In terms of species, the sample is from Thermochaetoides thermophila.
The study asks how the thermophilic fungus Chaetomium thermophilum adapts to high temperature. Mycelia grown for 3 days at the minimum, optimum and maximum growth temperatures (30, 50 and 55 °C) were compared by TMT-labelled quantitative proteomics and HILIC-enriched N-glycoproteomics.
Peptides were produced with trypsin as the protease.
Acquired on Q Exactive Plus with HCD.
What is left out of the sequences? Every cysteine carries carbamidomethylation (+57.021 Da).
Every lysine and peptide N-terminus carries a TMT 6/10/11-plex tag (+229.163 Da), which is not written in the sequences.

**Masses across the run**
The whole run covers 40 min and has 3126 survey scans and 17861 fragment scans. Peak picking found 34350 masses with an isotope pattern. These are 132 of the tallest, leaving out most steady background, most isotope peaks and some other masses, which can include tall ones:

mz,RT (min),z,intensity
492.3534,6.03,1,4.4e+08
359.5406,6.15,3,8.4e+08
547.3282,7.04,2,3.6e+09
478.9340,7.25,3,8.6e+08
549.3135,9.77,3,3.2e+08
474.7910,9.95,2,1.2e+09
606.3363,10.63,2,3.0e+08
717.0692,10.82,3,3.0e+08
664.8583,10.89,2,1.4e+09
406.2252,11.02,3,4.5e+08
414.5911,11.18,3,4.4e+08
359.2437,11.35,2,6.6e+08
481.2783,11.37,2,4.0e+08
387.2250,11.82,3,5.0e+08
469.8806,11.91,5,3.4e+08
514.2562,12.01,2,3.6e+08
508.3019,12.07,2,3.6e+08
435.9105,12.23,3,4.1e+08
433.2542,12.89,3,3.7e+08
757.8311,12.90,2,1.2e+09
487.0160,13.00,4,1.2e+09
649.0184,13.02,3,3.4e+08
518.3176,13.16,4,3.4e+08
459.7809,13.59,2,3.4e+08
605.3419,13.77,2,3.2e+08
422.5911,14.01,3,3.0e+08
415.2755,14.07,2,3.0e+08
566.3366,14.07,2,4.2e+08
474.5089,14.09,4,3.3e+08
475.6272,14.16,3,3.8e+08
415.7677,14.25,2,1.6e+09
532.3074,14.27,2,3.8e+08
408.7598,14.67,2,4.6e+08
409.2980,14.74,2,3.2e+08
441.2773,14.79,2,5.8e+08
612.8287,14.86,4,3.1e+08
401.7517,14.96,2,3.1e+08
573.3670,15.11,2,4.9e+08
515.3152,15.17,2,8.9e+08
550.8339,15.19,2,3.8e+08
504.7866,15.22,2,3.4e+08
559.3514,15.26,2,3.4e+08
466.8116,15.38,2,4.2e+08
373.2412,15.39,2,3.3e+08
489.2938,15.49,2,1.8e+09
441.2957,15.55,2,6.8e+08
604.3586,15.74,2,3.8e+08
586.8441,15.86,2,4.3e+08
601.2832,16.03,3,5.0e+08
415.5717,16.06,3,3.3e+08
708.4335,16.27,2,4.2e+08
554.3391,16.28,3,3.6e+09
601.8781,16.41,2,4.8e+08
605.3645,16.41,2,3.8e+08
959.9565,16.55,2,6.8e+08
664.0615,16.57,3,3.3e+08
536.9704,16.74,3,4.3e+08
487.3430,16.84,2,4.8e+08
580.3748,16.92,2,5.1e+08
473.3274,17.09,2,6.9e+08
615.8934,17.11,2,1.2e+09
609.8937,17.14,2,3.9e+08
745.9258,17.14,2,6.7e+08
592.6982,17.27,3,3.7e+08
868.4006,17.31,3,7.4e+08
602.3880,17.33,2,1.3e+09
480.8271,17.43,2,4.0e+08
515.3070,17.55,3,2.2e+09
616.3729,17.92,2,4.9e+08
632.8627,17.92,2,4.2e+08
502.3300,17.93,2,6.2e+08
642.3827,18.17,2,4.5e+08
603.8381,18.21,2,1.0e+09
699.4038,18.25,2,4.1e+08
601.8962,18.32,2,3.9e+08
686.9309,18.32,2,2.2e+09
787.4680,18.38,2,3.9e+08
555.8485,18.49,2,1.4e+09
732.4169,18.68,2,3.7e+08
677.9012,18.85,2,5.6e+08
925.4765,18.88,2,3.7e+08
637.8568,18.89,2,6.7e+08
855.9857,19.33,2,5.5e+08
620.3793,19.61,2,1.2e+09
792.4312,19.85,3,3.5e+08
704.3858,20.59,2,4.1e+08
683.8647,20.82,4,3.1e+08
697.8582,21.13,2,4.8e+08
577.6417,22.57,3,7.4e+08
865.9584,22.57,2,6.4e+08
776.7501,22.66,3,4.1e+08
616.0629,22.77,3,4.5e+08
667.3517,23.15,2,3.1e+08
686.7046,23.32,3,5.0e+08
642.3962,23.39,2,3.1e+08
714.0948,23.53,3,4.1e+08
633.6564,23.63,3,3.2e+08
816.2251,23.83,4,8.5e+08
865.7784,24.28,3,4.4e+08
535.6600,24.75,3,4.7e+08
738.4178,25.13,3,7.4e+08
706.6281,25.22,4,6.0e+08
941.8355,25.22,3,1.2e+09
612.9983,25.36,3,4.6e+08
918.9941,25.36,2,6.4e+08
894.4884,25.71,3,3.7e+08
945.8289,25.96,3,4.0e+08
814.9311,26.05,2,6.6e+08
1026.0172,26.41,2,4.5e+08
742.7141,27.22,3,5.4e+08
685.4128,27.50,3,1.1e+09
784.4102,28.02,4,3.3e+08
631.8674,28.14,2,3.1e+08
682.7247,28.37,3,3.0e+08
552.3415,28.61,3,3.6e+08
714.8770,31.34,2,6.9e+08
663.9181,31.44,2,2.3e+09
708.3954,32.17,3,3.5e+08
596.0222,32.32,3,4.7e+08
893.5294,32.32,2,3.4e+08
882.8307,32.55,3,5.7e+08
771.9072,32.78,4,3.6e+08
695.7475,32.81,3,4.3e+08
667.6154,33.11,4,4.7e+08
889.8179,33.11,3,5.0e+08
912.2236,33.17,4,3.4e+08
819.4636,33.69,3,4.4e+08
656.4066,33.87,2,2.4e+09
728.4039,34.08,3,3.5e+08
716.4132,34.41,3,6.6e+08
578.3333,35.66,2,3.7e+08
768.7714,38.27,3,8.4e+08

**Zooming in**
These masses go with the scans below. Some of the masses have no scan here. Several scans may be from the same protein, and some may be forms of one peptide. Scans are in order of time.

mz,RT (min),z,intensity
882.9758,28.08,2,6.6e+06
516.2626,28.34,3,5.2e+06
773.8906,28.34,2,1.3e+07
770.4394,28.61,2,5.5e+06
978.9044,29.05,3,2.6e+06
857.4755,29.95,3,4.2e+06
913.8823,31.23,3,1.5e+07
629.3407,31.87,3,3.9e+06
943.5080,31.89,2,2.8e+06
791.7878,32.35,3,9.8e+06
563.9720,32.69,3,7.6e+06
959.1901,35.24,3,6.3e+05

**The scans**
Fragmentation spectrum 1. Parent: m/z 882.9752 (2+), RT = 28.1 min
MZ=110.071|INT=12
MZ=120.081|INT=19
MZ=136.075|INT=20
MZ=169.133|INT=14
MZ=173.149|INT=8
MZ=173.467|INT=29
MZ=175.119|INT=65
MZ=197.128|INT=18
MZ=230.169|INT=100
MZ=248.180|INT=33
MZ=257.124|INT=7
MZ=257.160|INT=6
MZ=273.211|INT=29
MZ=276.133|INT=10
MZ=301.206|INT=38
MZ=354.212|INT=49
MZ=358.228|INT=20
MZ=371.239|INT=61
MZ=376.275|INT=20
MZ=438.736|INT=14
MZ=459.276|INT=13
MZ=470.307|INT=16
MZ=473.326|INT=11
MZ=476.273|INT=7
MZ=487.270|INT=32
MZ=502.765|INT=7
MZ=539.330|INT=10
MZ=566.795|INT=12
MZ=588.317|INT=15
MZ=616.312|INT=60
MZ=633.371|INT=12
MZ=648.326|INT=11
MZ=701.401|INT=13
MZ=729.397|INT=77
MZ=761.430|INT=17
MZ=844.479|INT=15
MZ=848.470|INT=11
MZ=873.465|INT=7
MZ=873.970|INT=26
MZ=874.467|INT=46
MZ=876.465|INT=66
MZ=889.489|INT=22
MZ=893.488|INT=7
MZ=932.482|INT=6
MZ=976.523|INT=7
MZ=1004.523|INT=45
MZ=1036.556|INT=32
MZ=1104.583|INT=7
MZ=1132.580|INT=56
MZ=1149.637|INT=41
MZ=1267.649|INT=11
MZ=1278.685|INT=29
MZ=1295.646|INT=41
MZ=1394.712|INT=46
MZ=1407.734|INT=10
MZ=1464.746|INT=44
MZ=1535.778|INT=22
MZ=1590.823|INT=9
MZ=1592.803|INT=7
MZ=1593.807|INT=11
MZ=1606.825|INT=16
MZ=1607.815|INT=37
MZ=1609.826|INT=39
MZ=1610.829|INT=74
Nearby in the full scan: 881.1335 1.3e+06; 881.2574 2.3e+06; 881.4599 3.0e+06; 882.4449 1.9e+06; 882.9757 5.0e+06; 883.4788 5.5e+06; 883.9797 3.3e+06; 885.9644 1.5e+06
Proposed peptides: {"AGEELFQQYVPVR": "99%"}
Peak identities:
ion	m/z
immonium F	120.08
immonium Y	136.08
int. VP-CO	169.13
y(1)	175.12
int. VP	197.13
cleaved tag	230.17
int. QQ	257.12
y(2)-NH3	257.16
a(1)	273.21
int. FQ	276.13
b(1)	301.21
y(3)-NH3	354.21
b(2)	358.23
y(3)	371.24
a(3)	459.28
y(4)	470.31
b(3)	487.27
a(4)	588.32
b(4)	616.31
y(5)	633.37
a(5)	701.40
b(5)	729.40
y(6)	761.43
a(6)	848.47
precursor-H2O 2+	873.97
precursor-NH3 2+	874.47
b(6)	876.47
y(7)	889.49
a(7)	976.52
b(7)	1004.52
y(8)	1036.56
a(8)	1104.58
b(8)	1132.58
y(9)	1149.64
a(9)	1267.65
y(10)	1278.69
b(9)	1295.65
b(10)	1394.71
y(11)	1407.73
y(12)	1464.75
b(12)	1590.82

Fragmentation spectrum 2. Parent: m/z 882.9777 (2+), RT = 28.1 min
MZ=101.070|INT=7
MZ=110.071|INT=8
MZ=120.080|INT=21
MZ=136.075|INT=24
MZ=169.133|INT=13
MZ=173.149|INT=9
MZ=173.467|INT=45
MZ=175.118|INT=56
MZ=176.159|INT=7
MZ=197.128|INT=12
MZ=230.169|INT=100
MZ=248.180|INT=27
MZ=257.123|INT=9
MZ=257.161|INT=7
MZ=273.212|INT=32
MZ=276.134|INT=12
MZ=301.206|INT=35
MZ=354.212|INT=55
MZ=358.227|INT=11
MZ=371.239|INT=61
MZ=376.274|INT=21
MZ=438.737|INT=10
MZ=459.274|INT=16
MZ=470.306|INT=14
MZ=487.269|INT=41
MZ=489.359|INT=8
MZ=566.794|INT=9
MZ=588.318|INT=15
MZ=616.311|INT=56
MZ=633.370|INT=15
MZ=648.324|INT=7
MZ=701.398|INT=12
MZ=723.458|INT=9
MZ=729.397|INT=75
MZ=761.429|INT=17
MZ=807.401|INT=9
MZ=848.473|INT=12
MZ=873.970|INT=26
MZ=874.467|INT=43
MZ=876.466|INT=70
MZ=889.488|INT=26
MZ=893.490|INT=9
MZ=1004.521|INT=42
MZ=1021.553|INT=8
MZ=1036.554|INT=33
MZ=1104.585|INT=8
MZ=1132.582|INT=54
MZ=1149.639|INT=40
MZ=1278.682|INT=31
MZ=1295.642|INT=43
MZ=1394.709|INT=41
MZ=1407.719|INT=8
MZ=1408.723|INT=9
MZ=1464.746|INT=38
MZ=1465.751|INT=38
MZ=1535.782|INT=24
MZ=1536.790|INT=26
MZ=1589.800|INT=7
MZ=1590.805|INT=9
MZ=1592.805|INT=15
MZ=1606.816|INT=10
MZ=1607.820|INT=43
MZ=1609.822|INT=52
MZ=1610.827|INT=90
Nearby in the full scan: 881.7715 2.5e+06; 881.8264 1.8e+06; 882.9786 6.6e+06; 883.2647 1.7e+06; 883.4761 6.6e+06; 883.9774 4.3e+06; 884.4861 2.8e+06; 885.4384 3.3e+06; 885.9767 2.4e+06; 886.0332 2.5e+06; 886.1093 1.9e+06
The same precursor as scan 1 and at about the same time. Recurring here: scan 1's y(5), y(6), y(7), y(8), y(9), y(10), y(11) and y(12).
Proposed peptides: {"AGEELFQQYVPVR": "99%"}
Peak identities:
ion	m/z
immonium Q	101.07
immonium F	120.08
immonium Y	136.08
int. VP-CO	169.13
y(1)	175.12
int. VP	197.13
cleaved tag	230.17
int. QQ	257.12
y(2)-NH3	257.16
a(1)	273.21
int. FQ	276.13
b(1)	301.21
y(3)-NH3	354.21
b(2)	358.23
y(3)	371.24
a(3)	459.27
y(4)	470.31
b(3)	487.27
a(4)	588.32
b(4)	616.31
y(5)	633.37
a(5)	701.40
b(5)	729.40
y(6)	761.43
a(6)	848.47
precursor-H2O 2+	873.97
precursor-NH3 2+	874.47
b(6)	876.47
y(7)	889.49
b(7)	1004.52
y(8)	1036.55
a(8)	1104.59
b(8)	1132.58
y(9)	1149.64
y(10)	1278.68
b(9)	1295.64
b(10)	1394.71
y(11)	1407.72
y(11) iso1	1408.72
y(12)	1464.75
y(12) iso1	1465.75

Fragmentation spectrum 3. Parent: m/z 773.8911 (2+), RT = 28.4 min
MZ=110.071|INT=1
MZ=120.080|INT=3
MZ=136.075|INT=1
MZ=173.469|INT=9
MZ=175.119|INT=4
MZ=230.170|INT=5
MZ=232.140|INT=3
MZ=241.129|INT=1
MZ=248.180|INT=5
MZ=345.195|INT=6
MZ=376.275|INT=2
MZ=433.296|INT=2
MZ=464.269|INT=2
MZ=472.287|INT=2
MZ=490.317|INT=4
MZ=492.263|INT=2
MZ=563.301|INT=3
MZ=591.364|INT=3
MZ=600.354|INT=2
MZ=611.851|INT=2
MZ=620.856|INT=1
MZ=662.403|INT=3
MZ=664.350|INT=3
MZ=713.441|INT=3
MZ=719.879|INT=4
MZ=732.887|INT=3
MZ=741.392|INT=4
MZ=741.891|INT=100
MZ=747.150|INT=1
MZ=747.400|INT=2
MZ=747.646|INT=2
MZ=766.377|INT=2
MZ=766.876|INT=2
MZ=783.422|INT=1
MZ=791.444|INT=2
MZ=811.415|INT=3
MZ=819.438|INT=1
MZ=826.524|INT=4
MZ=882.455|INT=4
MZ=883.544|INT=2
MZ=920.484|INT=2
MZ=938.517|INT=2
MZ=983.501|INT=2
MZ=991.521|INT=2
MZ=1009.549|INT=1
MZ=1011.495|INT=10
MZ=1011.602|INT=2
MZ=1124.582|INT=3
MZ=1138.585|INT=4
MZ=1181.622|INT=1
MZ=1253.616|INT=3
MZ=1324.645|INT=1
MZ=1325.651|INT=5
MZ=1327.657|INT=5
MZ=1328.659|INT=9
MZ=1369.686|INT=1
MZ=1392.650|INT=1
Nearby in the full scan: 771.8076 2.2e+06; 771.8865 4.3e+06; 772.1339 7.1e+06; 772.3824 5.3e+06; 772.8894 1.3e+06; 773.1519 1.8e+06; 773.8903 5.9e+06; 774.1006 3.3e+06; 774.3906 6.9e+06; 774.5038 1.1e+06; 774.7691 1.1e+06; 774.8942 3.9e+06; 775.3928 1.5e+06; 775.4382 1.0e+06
Proposed peptides: {"DFATFAEITM(+15.99)R": "99%"}
Peak identities:
ion	m/z
immonium F	120.08
y(1)	175.12
cleaved tag	230.17
b(1)	345.20
a(2)	464.27
y(4)-CH4SO	472.29
b(2)	492.26
b(3)	563.30
b(4)	664.35
precursor-CH4SO 2+	741.89
a(5)	783.42
b(5)	811.42
y(7)-CH4SO	819.44
b(6)	882.46
y(8)-CH4SO	920.48
a(7)	983.50
y(9)-CH4SO	991.52
b(7)	1011.50
b(8)	1124.58
y(10)-CH4SO	1138.59
Probably co-isolated: QIELLGQQTAAFEATGGK/3 at m/z 774.10, with y(1) 376.28, y(2) 433.30, y(3) 490.32, y(4) 591.36, b(3) 600.35, y(5) 662.40, b(4) 713.44, y(6) 791.44, b(5) 826.52, b(6) 883.54, y(7) 938.52, y(8) 1009.55, b(7) 1011.60

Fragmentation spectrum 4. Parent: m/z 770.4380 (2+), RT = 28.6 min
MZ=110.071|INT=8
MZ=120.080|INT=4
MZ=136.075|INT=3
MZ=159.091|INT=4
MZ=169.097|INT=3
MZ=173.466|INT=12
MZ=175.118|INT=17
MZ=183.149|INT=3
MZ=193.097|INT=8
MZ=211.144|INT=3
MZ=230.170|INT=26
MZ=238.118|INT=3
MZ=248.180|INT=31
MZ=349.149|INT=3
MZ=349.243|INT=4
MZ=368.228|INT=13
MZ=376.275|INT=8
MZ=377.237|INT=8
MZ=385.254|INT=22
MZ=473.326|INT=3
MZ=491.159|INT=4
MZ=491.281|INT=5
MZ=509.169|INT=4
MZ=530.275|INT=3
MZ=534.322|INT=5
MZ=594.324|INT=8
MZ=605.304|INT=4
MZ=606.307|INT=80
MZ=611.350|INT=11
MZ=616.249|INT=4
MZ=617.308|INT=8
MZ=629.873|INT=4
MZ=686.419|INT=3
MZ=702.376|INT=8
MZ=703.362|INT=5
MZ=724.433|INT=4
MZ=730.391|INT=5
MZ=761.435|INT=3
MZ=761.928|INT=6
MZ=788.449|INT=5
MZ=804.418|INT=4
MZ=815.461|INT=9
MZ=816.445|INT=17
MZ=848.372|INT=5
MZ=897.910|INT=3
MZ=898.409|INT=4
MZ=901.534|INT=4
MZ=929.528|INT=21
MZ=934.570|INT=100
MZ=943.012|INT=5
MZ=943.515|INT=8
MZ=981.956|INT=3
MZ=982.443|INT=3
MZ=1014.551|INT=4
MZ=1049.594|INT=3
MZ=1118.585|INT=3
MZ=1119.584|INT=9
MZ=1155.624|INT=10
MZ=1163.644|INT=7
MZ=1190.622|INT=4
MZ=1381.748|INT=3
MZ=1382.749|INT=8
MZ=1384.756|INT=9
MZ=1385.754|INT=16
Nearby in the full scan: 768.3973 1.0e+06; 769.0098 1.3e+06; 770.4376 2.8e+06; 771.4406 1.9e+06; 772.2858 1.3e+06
Proposed peptides: {"FNDPIIPEPLR": "99%"}
Peak identities:
ion	m/z
immonium F	120.08
y(1)	175.12
int. PI-CO	183.15
int. PI	211.14
cleaved tag	230.17
a(1)	349.24
y(3)-NH3	368.23
b(1)	377.24
y(3)	385.25
b(2)	491.28
y(5)-NH3	594.32
b(3)	606.31
y(5)	611.35
b(4)	703.36
y(6)	724.43
precursor-H2O 2+	761.44
precursor-NH3 2+	761.93
a(5)	788.45
b(5)	816.45
a(6)	901.53
b(6)	929.53
y(8)	934.57
y(9)	1049.59
b(8)	1155.62
y(10)	1163.64

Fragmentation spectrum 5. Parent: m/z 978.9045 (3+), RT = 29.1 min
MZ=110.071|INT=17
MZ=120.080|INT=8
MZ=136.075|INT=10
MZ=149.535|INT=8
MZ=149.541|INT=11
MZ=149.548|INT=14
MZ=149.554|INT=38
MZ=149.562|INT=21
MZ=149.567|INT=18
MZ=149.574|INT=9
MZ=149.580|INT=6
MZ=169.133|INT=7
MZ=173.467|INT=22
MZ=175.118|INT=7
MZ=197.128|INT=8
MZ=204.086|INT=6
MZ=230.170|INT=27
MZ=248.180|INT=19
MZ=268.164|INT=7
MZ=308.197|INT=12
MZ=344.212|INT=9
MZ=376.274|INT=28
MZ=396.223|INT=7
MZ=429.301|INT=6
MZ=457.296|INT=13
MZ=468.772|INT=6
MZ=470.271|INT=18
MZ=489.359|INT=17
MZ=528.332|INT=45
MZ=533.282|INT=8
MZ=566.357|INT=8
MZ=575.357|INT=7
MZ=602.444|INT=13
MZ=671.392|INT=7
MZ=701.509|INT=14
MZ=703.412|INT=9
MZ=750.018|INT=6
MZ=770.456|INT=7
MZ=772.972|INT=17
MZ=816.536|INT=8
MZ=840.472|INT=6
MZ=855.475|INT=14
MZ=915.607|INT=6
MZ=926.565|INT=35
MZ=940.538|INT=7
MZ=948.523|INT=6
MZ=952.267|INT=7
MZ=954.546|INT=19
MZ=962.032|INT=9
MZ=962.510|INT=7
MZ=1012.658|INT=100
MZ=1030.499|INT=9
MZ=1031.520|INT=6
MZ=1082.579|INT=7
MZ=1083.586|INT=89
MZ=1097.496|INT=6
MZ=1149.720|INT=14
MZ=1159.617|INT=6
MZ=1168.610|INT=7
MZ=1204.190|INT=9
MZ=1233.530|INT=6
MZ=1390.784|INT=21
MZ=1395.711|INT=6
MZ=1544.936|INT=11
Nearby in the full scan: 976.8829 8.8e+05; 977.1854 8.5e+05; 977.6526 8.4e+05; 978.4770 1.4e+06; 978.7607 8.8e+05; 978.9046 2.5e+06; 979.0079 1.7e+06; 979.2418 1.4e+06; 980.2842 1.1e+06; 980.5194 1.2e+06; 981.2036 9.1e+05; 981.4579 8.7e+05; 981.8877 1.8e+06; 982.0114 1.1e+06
Proposed peptides: {"NLAPETVEPPLPVAQHPVDVLLK": "99%"}
Peak identities:
ion	m/z
immonium H	110.07
int. PV-CO	169.13
int. PV	197.13
cleaved tag	230.17
int. PVA	268.16
int. PPL	308.20
b(1)	344.21
y(1)	376.27
int. PVAQ	396.22
a(2)	429.30
b(2)	457.30
y(2)	489.36
b(3)	528.33
int. PVAQH	533.28
y(8)-H2O 2+	566.36
y(8) 2+	575.36
y(3)	602.44
y(4)	701.51
y(12) 2+	772.97
y(5)	816.54
b(6)	855.48
y(6)	915.61
y(15) 2+	926.57
b(7)	954.55
b(16) 2+	962.03
y(7)	1012.66
b(8)	1083.59
y(8)	1149.72
y(20) 2+	1204.19
b(11)	1390.78
y(12)	1544.94

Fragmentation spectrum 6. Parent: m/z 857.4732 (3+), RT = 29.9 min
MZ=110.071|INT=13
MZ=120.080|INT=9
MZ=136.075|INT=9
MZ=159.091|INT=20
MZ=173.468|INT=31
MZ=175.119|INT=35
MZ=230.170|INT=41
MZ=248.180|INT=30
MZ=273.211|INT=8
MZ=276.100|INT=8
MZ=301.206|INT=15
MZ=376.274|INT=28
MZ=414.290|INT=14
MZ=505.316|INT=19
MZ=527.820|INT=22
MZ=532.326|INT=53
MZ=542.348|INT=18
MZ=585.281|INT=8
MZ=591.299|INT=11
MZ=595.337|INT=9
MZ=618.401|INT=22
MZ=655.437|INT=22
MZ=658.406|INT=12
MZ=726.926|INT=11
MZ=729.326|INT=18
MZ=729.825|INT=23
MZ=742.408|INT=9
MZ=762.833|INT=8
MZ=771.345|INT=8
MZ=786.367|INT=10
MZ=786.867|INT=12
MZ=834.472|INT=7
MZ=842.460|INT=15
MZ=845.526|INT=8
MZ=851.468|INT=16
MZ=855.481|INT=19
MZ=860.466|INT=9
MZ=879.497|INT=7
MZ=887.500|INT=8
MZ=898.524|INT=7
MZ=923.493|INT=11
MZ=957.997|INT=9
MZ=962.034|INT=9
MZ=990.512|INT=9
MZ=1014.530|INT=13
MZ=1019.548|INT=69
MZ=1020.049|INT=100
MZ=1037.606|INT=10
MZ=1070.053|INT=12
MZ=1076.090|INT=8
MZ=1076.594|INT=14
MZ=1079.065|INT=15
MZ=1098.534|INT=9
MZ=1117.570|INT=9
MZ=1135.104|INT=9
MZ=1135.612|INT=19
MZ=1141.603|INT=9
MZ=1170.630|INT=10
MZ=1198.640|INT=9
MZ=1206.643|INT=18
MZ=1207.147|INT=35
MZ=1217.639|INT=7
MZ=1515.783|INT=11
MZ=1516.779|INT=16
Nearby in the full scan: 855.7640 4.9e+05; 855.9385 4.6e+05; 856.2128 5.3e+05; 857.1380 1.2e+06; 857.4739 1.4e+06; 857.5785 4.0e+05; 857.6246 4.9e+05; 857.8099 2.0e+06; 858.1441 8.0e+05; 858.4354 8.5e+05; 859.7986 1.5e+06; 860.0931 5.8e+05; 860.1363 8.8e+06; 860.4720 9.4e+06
Proposed peptides: {"ALQLWGRPTTVQEVNDIMIR with an M+1 precursor": "99%"}
Peak identities:
ion	m/z
immonium W	159.09
y(1)	175.12
cleaved tag	230.17
a(1)	273.21
b(1)	301.21
b(2)	414.29
b(7) 2+	527.82
y(4)	532.33
b(3)	542.35
b(4)	655.44
b(11) 2+	726.93
y(7)-H2O	842.46
precursor-NH3 3+	851.47
b(13) 2+	855.48
y(7)	860.47
b(6)	898.52
y(16) 2+	958.00
b(15) 2+	962.03
y(17) 2+	1014.53
b(16) 2+	1019.55
b(16) 2+ iso1	1020.05
b(7)-NH3	1037.61
y(18)-NH3 2+	1070.05
b(17) 2+	1076.09
b(17) 2+ iso1	1076.59
y(9)	1117.57
y(19) 2+	1135.10
y(19) 2+ iso1	1135.61
b(18) 2+	1141.60
y(13)	1515.78
y(13) iso1	1516.78

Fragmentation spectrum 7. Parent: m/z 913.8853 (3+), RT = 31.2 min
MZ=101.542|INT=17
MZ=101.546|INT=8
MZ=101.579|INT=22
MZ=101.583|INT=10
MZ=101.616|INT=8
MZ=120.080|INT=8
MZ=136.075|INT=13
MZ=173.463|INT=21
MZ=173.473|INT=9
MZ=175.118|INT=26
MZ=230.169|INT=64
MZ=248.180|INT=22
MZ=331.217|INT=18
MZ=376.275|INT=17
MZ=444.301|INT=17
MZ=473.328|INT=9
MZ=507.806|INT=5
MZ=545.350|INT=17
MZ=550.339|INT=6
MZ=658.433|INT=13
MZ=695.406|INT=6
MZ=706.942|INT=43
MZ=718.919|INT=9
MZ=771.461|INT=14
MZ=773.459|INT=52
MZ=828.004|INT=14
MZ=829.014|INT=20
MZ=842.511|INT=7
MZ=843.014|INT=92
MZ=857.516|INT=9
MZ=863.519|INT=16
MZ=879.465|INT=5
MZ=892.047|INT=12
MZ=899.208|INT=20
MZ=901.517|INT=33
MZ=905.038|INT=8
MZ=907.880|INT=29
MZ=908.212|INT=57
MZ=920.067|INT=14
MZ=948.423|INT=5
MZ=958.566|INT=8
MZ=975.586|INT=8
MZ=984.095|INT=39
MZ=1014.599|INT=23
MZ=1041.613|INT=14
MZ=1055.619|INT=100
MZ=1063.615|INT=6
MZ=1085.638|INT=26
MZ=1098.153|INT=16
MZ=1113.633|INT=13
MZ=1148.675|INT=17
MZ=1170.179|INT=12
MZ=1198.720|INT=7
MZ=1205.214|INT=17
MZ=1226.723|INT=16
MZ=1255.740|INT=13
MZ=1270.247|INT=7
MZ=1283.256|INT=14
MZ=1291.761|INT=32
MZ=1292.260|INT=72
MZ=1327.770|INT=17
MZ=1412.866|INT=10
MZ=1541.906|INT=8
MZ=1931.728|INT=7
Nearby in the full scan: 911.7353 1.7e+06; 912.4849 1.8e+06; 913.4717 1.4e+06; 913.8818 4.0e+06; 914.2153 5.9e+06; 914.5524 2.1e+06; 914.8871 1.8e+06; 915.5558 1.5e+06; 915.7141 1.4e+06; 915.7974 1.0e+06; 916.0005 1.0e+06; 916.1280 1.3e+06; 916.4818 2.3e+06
Proposed peptides: {"TLTLDQLALEKPTGANTLLLR": "99%"}
Peak identities:
ion	m/z
y(1)	175.12
cleaved tag	230.17
b(1)	331.22
b(2)	444.30
b(3)	545.35
b(4)	658.43
y(11) 2+	706.94
y(12) 2+	771.46
b(5)	773.46
y(13) 2+	828.00
b(11) 2+	843.01
y(8)	857.52
y(14) 2+	863.52
b(6)	901.52
precursor-H2O 3+	907.88
precursor-NH3 3+	908.21
y(15) 2+	920.07
y(9)	958.57
y(16)-NH3 2+	975.59
y(16) 2+	984.10
b(7)	1014.60
y(17) 2+	1041.61
y(10)	1055.62
b(8)	1085.64
y(18) 2+	1098.15
b(17) 2+	1113.63
y(19) 2+	1148.68
b(18) 2+	1170.18
b(9)	1198.72
y(20) 2+	1205.21
b(19) 2+	1226.72
b(20) 2+	1283.26
b(10)	1327.77
y(11)	1412.87
y(12)	1541.91

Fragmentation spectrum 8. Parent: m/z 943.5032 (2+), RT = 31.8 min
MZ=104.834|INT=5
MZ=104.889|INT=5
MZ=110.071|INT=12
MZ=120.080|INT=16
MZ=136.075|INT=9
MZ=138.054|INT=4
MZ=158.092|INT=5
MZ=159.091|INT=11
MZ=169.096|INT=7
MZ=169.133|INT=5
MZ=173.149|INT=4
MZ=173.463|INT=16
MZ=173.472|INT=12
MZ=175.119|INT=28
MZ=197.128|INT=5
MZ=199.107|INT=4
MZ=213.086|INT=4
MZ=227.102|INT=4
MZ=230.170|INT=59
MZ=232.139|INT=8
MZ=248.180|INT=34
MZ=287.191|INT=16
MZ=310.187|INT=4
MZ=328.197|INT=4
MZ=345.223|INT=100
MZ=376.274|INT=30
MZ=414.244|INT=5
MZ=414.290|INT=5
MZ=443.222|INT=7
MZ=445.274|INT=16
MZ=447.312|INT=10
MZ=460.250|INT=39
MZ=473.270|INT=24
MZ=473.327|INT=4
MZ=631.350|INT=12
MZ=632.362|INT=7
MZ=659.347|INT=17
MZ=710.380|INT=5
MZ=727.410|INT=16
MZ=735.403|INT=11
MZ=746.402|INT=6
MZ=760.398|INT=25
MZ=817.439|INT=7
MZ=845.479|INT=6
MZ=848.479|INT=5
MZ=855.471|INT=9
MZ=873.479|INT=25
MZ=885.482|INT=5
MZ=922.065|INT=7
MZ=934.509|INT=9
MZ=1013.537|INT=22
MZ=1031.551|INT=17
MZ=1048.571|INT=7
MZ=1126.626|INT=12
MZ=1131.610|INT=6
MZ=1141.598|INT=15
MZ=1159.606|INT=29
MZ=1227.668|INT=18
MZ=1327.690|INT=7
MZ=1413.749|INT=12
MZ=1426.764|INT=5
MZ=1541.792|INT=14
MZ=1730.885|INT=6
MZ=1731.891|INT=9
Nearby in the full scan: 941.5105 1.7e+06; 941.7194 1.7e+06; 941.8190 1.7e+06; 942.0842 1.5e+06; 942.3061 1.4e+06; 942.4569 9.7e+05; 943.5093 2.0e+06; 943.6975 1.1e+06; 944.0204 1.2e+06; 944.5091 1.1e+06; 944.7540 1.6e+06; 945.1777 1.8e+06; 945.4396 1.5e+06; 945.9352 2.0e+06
Proposed peptides: {"GWWTLASQPAVN(+0.98)GLR": "99%"}
Peak identities:
ion	m/z
y(1)-NH3	158.09
immonium W	159.09
int. PA	169.10
y(1)	175.12
cleaved tag	230.17
b(1)	287.19
y(3)-NH3	328.20
y(3)	345.22
y(4)-NH3	443.22
a(2)	445.27
y(4)	460.25
b(2)	473.27
a(3)	631.35
b(3)	659.35
y(7)-NH3	710.38
y(7)	727.41
b(4)	760.40
y(8)	855.47
b(5)	873.48
precursor-H2O 2+	934.51
y(10)	1013.54
b(7)	1031.55
y(11)	1126.63
a(8)	1131.61
b(8)-H2O	1141.60
b(8)	1159.61
y(12)	1227.67
b(10)	1327.69
y(13)	1413.75
b(11)	1426.76
b(12)	1541.79

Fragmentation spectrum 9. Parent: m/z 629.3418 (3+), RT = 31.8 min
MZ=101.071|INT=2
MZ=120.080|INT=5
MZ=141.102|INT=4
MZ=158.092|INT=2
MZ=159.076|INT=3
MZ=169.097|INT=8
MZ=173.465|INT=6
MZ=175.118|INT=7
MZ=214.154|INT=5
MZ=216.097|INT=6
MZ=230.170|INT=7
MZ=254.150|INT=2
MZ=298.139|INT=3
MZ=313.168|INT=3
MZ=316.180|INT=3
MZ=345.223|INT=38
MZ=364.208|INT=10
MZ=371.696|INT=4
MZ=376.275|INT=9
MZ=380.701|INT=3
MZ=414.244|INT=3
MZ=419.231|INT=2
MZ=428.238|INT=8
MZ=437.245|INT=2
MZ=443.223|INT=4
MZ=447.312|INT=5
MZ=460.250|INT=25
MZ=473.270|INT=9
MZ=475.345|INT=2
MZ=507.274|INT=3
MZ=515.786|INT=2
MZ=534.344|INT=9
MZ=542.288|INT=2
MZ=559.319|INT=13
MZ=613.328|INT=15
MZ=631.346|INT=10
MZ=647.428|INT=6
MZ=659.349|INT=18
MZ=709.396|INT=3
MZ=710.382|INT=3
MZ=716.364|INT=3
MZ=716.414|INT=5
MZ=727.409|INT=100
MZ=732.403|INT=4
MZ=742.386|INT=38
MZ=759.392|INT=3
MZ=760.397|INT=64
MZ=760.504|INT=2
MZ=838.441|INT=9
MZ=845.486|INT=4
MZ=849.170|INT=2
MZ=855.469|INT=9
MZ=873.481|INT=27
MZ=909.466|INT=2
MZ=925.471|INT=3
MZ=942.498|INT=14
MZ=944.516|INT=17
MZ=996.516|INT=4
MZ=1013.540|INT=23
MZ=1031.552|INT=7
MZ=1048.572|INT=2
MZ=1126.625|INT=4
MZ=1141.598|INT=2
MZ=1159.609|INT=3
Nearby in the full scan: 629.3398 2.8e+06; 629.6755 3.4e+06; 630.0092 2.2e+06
The same neutral mass as scan 8, in a different charge state and at about the same time. The peaks in common include scan 8's b(8), y(1), y(3), y(4), y(7), y(8), y(10) and y(11).
Proposed peptides: {"GWWTLASQPAVN(+0.98)GLR": "99%"}
Peak identities:
ion	m/z
immonium Q	101.07
int. PA-CO	141.10
y(1)-NH3	158.09
int. AS	159.08
int. PA	169.10
y(1)	175.12
int. SQ	216.10
cleaved tag	230.17
y(3)	345.22
y(7) 2+	364.21
y(8) 2+	428.24
y(4)-NH3	443.22
y(4)	460.25
b(2)	473.27
y(10) 2+	507.27
y(5)-NH3	542.29
y(5)	559.32
y(6)-NH3	613.33
b(3)	659.35
y(7)-NH3	710.38
y(7)	727.41
a(4)	732.40
b(4)-H2O	742.39
b(4)	760.40
y(8)-NH3	838.44
a(5)	845.49
y(8)	855.47
b(5)	873.48
y(9)-NH3	925.47
y(9)	942.50
b(6)	944.52
y(10)-NH3	996.52
y(10)	1013.54
b(7)	1031.55
y(11)	1126.63
b(8)-H2O	1141.60
b(8)	1159.61

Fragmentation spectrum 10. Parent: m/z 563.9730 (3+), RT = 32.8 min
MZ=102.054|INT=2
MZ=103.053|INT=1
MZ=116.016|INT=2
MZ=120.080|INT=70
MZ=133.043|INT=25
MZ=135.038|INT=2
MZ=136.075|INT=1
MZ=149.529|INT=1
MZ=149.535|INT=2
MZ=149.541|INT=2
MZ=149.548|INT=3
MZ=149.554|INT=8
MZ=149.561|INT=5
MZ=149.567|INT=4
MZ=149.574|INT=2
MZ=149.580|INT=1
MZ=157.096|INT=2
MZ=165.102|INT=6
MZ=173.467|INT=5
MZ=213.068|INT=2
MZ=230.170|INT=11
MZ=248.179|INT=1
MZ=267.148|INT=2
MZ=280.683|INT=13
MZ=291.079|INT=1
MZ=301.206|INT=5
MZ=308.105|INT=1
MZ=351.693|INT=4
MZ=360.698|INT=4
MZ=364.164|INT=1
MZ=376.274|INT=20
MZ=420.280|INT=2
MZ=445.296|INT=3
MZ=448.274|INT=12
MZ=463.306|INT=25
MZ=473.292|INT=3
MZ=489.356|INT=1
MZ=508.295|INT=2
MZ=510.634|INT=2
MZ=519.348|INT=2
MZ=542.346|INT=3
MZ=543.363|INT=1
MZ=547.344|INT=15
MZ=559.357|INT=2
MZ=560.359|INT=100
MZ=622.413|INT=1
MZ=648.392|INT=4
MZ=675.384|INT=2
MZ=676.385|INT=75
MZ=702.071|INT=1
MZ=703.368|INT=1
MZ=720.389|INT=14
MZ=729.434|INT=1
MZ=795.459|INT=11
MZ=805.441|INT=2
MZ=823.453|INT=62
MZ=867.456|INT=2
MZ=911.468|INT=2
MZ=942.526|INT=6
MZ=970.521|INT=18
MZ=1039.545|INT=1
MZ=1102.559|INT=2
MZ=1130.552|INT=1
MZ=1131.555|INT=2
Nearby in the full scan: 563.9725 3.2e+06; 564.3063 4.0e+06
Proposed peptides: {"AFVEFFCPSK": "99%"}
Peak identities:
ion	m/z
immonium E	102.05
immonium F	120.08
immonium C(cam)	133.04
cleaved tag	230.17
y(3) 2+	280.68
b(1)	301.21
int. FC	308.11
y(4)-H2O 2+	351.69
y(4) 2+	360.70
y(1)	376.27
a(2)	420.28
y(2)-H2O	445.30
b(2)	448.27
y(2)	463.31
a(3)	519.35
y(3)-H2O	542.35
b(3)	547.34
y(3)	560.36
a(4)	648.39
b(4)	676.39
y(4)-NH3	703.37
y(4)	720.39
a(5)	795.46
b(5)-H2O	805.44
b(5)	823.45
y(5)	867.46
a(6)	942.53
b(6)	970.52
a(7)	1102.56
b(7)	1130.55
b(7) iso1	1131.56

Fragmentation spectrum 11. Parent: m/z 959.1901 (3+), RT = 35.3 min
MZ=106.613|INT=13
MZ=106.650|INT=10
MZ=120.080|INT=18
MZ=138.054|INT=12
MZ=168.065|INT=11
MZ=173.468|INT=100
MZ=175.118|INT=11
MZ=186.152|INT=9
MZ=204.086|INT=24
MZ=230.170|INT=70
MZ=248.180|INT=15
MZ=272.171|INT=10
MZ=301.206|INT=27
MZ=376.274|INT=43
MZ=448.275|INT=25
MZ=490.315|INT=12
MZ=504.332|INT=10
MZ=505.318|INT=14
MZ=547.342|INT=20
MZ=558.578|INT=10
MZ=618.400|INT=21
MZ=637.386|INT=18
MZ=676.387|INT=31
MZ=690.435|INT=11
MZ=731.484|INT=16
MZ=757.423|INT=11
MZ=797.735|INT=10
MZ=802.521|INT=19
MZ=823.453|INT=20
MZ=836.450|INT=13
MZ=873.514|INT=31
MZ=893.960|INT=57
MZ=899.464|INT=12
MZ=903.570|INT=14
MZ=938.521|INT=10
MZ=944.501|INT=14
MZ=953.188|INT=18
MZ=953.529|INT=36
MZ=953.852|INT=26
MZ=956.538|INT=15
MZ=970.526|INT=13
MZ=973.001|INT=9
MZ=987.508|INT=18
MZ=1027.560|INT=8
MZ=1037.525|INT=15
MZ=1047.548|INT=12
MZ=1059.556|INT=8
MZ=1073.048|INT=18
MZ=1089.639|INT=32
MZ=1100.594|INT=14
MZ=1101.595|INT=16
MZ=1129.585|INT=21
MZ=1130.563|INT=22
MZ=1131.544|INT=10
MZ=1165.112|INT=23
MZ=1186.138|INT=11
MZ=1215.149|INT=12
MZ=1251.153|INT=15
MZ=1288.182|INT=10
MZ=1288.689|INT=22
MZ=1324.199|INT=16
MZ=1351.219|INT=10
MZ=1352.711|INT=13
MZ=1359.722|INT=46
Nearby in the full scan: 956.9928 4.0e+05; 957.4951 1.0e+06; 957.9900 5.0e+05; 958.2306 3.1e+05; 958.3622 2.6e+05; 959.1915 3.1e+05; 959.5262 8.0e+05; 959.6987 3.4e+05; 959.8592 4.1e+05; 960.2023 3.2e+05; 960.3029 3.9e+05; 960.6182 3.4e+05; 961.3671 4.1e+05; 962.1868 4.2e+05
Against scan 10, the neutral mass is about 1185.65 Da heavier. Recurring here: scan 10's b(1), b(2), b(3), b(4), b(5), b(6) and y(1). Shifted by that mass, divided by the ion's charge: scan 10's y(3) 2+ to 873.51 (y(11) 2+ here), y(4) 2+ to 953.53 (y(12) 2+ here).
Proposed peptides: {"AFVEFFCPSKDWTALLEK": "99%"}
Peak identities:
ion	m/z
immonium F	120.08
cleaved tag	230.17
b(1)	301.21
y(1)	376.27
b(2)	448.28
y(2)	505.32
b(3)	547.34
y(3)	618.40
b(4)	676.39
y(4)	731.48
y(5)	802.52
b(5)	823.45
b(10) 2+	836.45
y(11) 2+	873.51
b(11) 2+	893.96
y(6)	903.57
int. PSKDWT	944.50
precursor-H2O 3+	953.19
y(12) 2+	953.53
b(6)	970.53
b(13) 2+	1037.53
b(14) 2+	1073.05
y(7)	1089.64
y(14) 2+	1100.59
b(15) 2+	1129.59
y(15) 2+	1165.11
b(16) 2+	1186.14
y(17) 2+	1288.18
y(17) 2+ iso1	1288.69

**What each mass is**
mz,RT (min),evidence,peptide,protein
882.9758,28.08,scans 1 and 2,AGEELFQQYVPVR,SET domain-containing protein (G0SC03)
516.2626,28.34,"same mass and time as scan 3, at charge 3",DFATFAEITM(+15.99)R,Diphosphomevalonate decarboxylase (G0S3G3)
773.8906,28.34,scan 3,DFATFAEITM(+15.99)R,Diphosphomevalonate decarboxylase (G0S3G3)
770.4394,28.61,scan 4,FNDPIIPEPLR,SET domain-containing protein (G0SC03)
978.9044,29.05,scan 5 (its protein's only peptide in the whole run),NLAPETVEPPLPVAQHPVDVLLK,U3 small nucleolar RNA-associated protein 22 (G0S2E0) (rests on one peptide)
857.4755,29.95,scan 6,ALQLWGRPTTVQEVNDIMIR with an M+1 precursor,Methylenetetrahydrofolate reductase-like protein (G0SG99)
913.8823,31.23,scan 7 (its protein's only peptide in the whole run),TLTLDQLALEKPTGANTLLLR,Ribosomal protein L18-like protein (G0S9B5) (rests on one peptide)
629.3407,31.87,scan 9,GWWTLASQPAVN(+0.98)GLR,Methylenetetrahydrofolate reductase-like protein (G0SG99)
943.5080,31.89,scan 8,GWWTLASQPAVN(+0.98)GLR,Methylenetetrahydrofolate reductase-like protein (G0SG99)
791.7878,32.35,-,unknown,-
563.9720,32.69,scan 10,AFVEFFCPSK,Methylenetetrahydrofolate reductase-like protein (G0SG99)
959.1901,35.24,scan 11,AFVEFFCPSKDWTALLEK,Methylenetetrahydrofolate reductase-like protein (G0SG99)

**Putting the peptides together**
- Scans 1, 2 and 4: 2 peptides of SET domain-containing protein (CTHT_0055420, G0SC03, Chaetomium thermophilum). These scans cover residues 174-184 and 503-515 of its 713 residues.
- Scans 6, 8, 9, 10 and 11: 4 peptides of Methylenetetrahydrofolate reductase-like protein (CTHT_0065570, G0SG99, Chaetomium thermophilum). These scans cover residues 450-469, 503-517 and 536-553 of its 692 residues.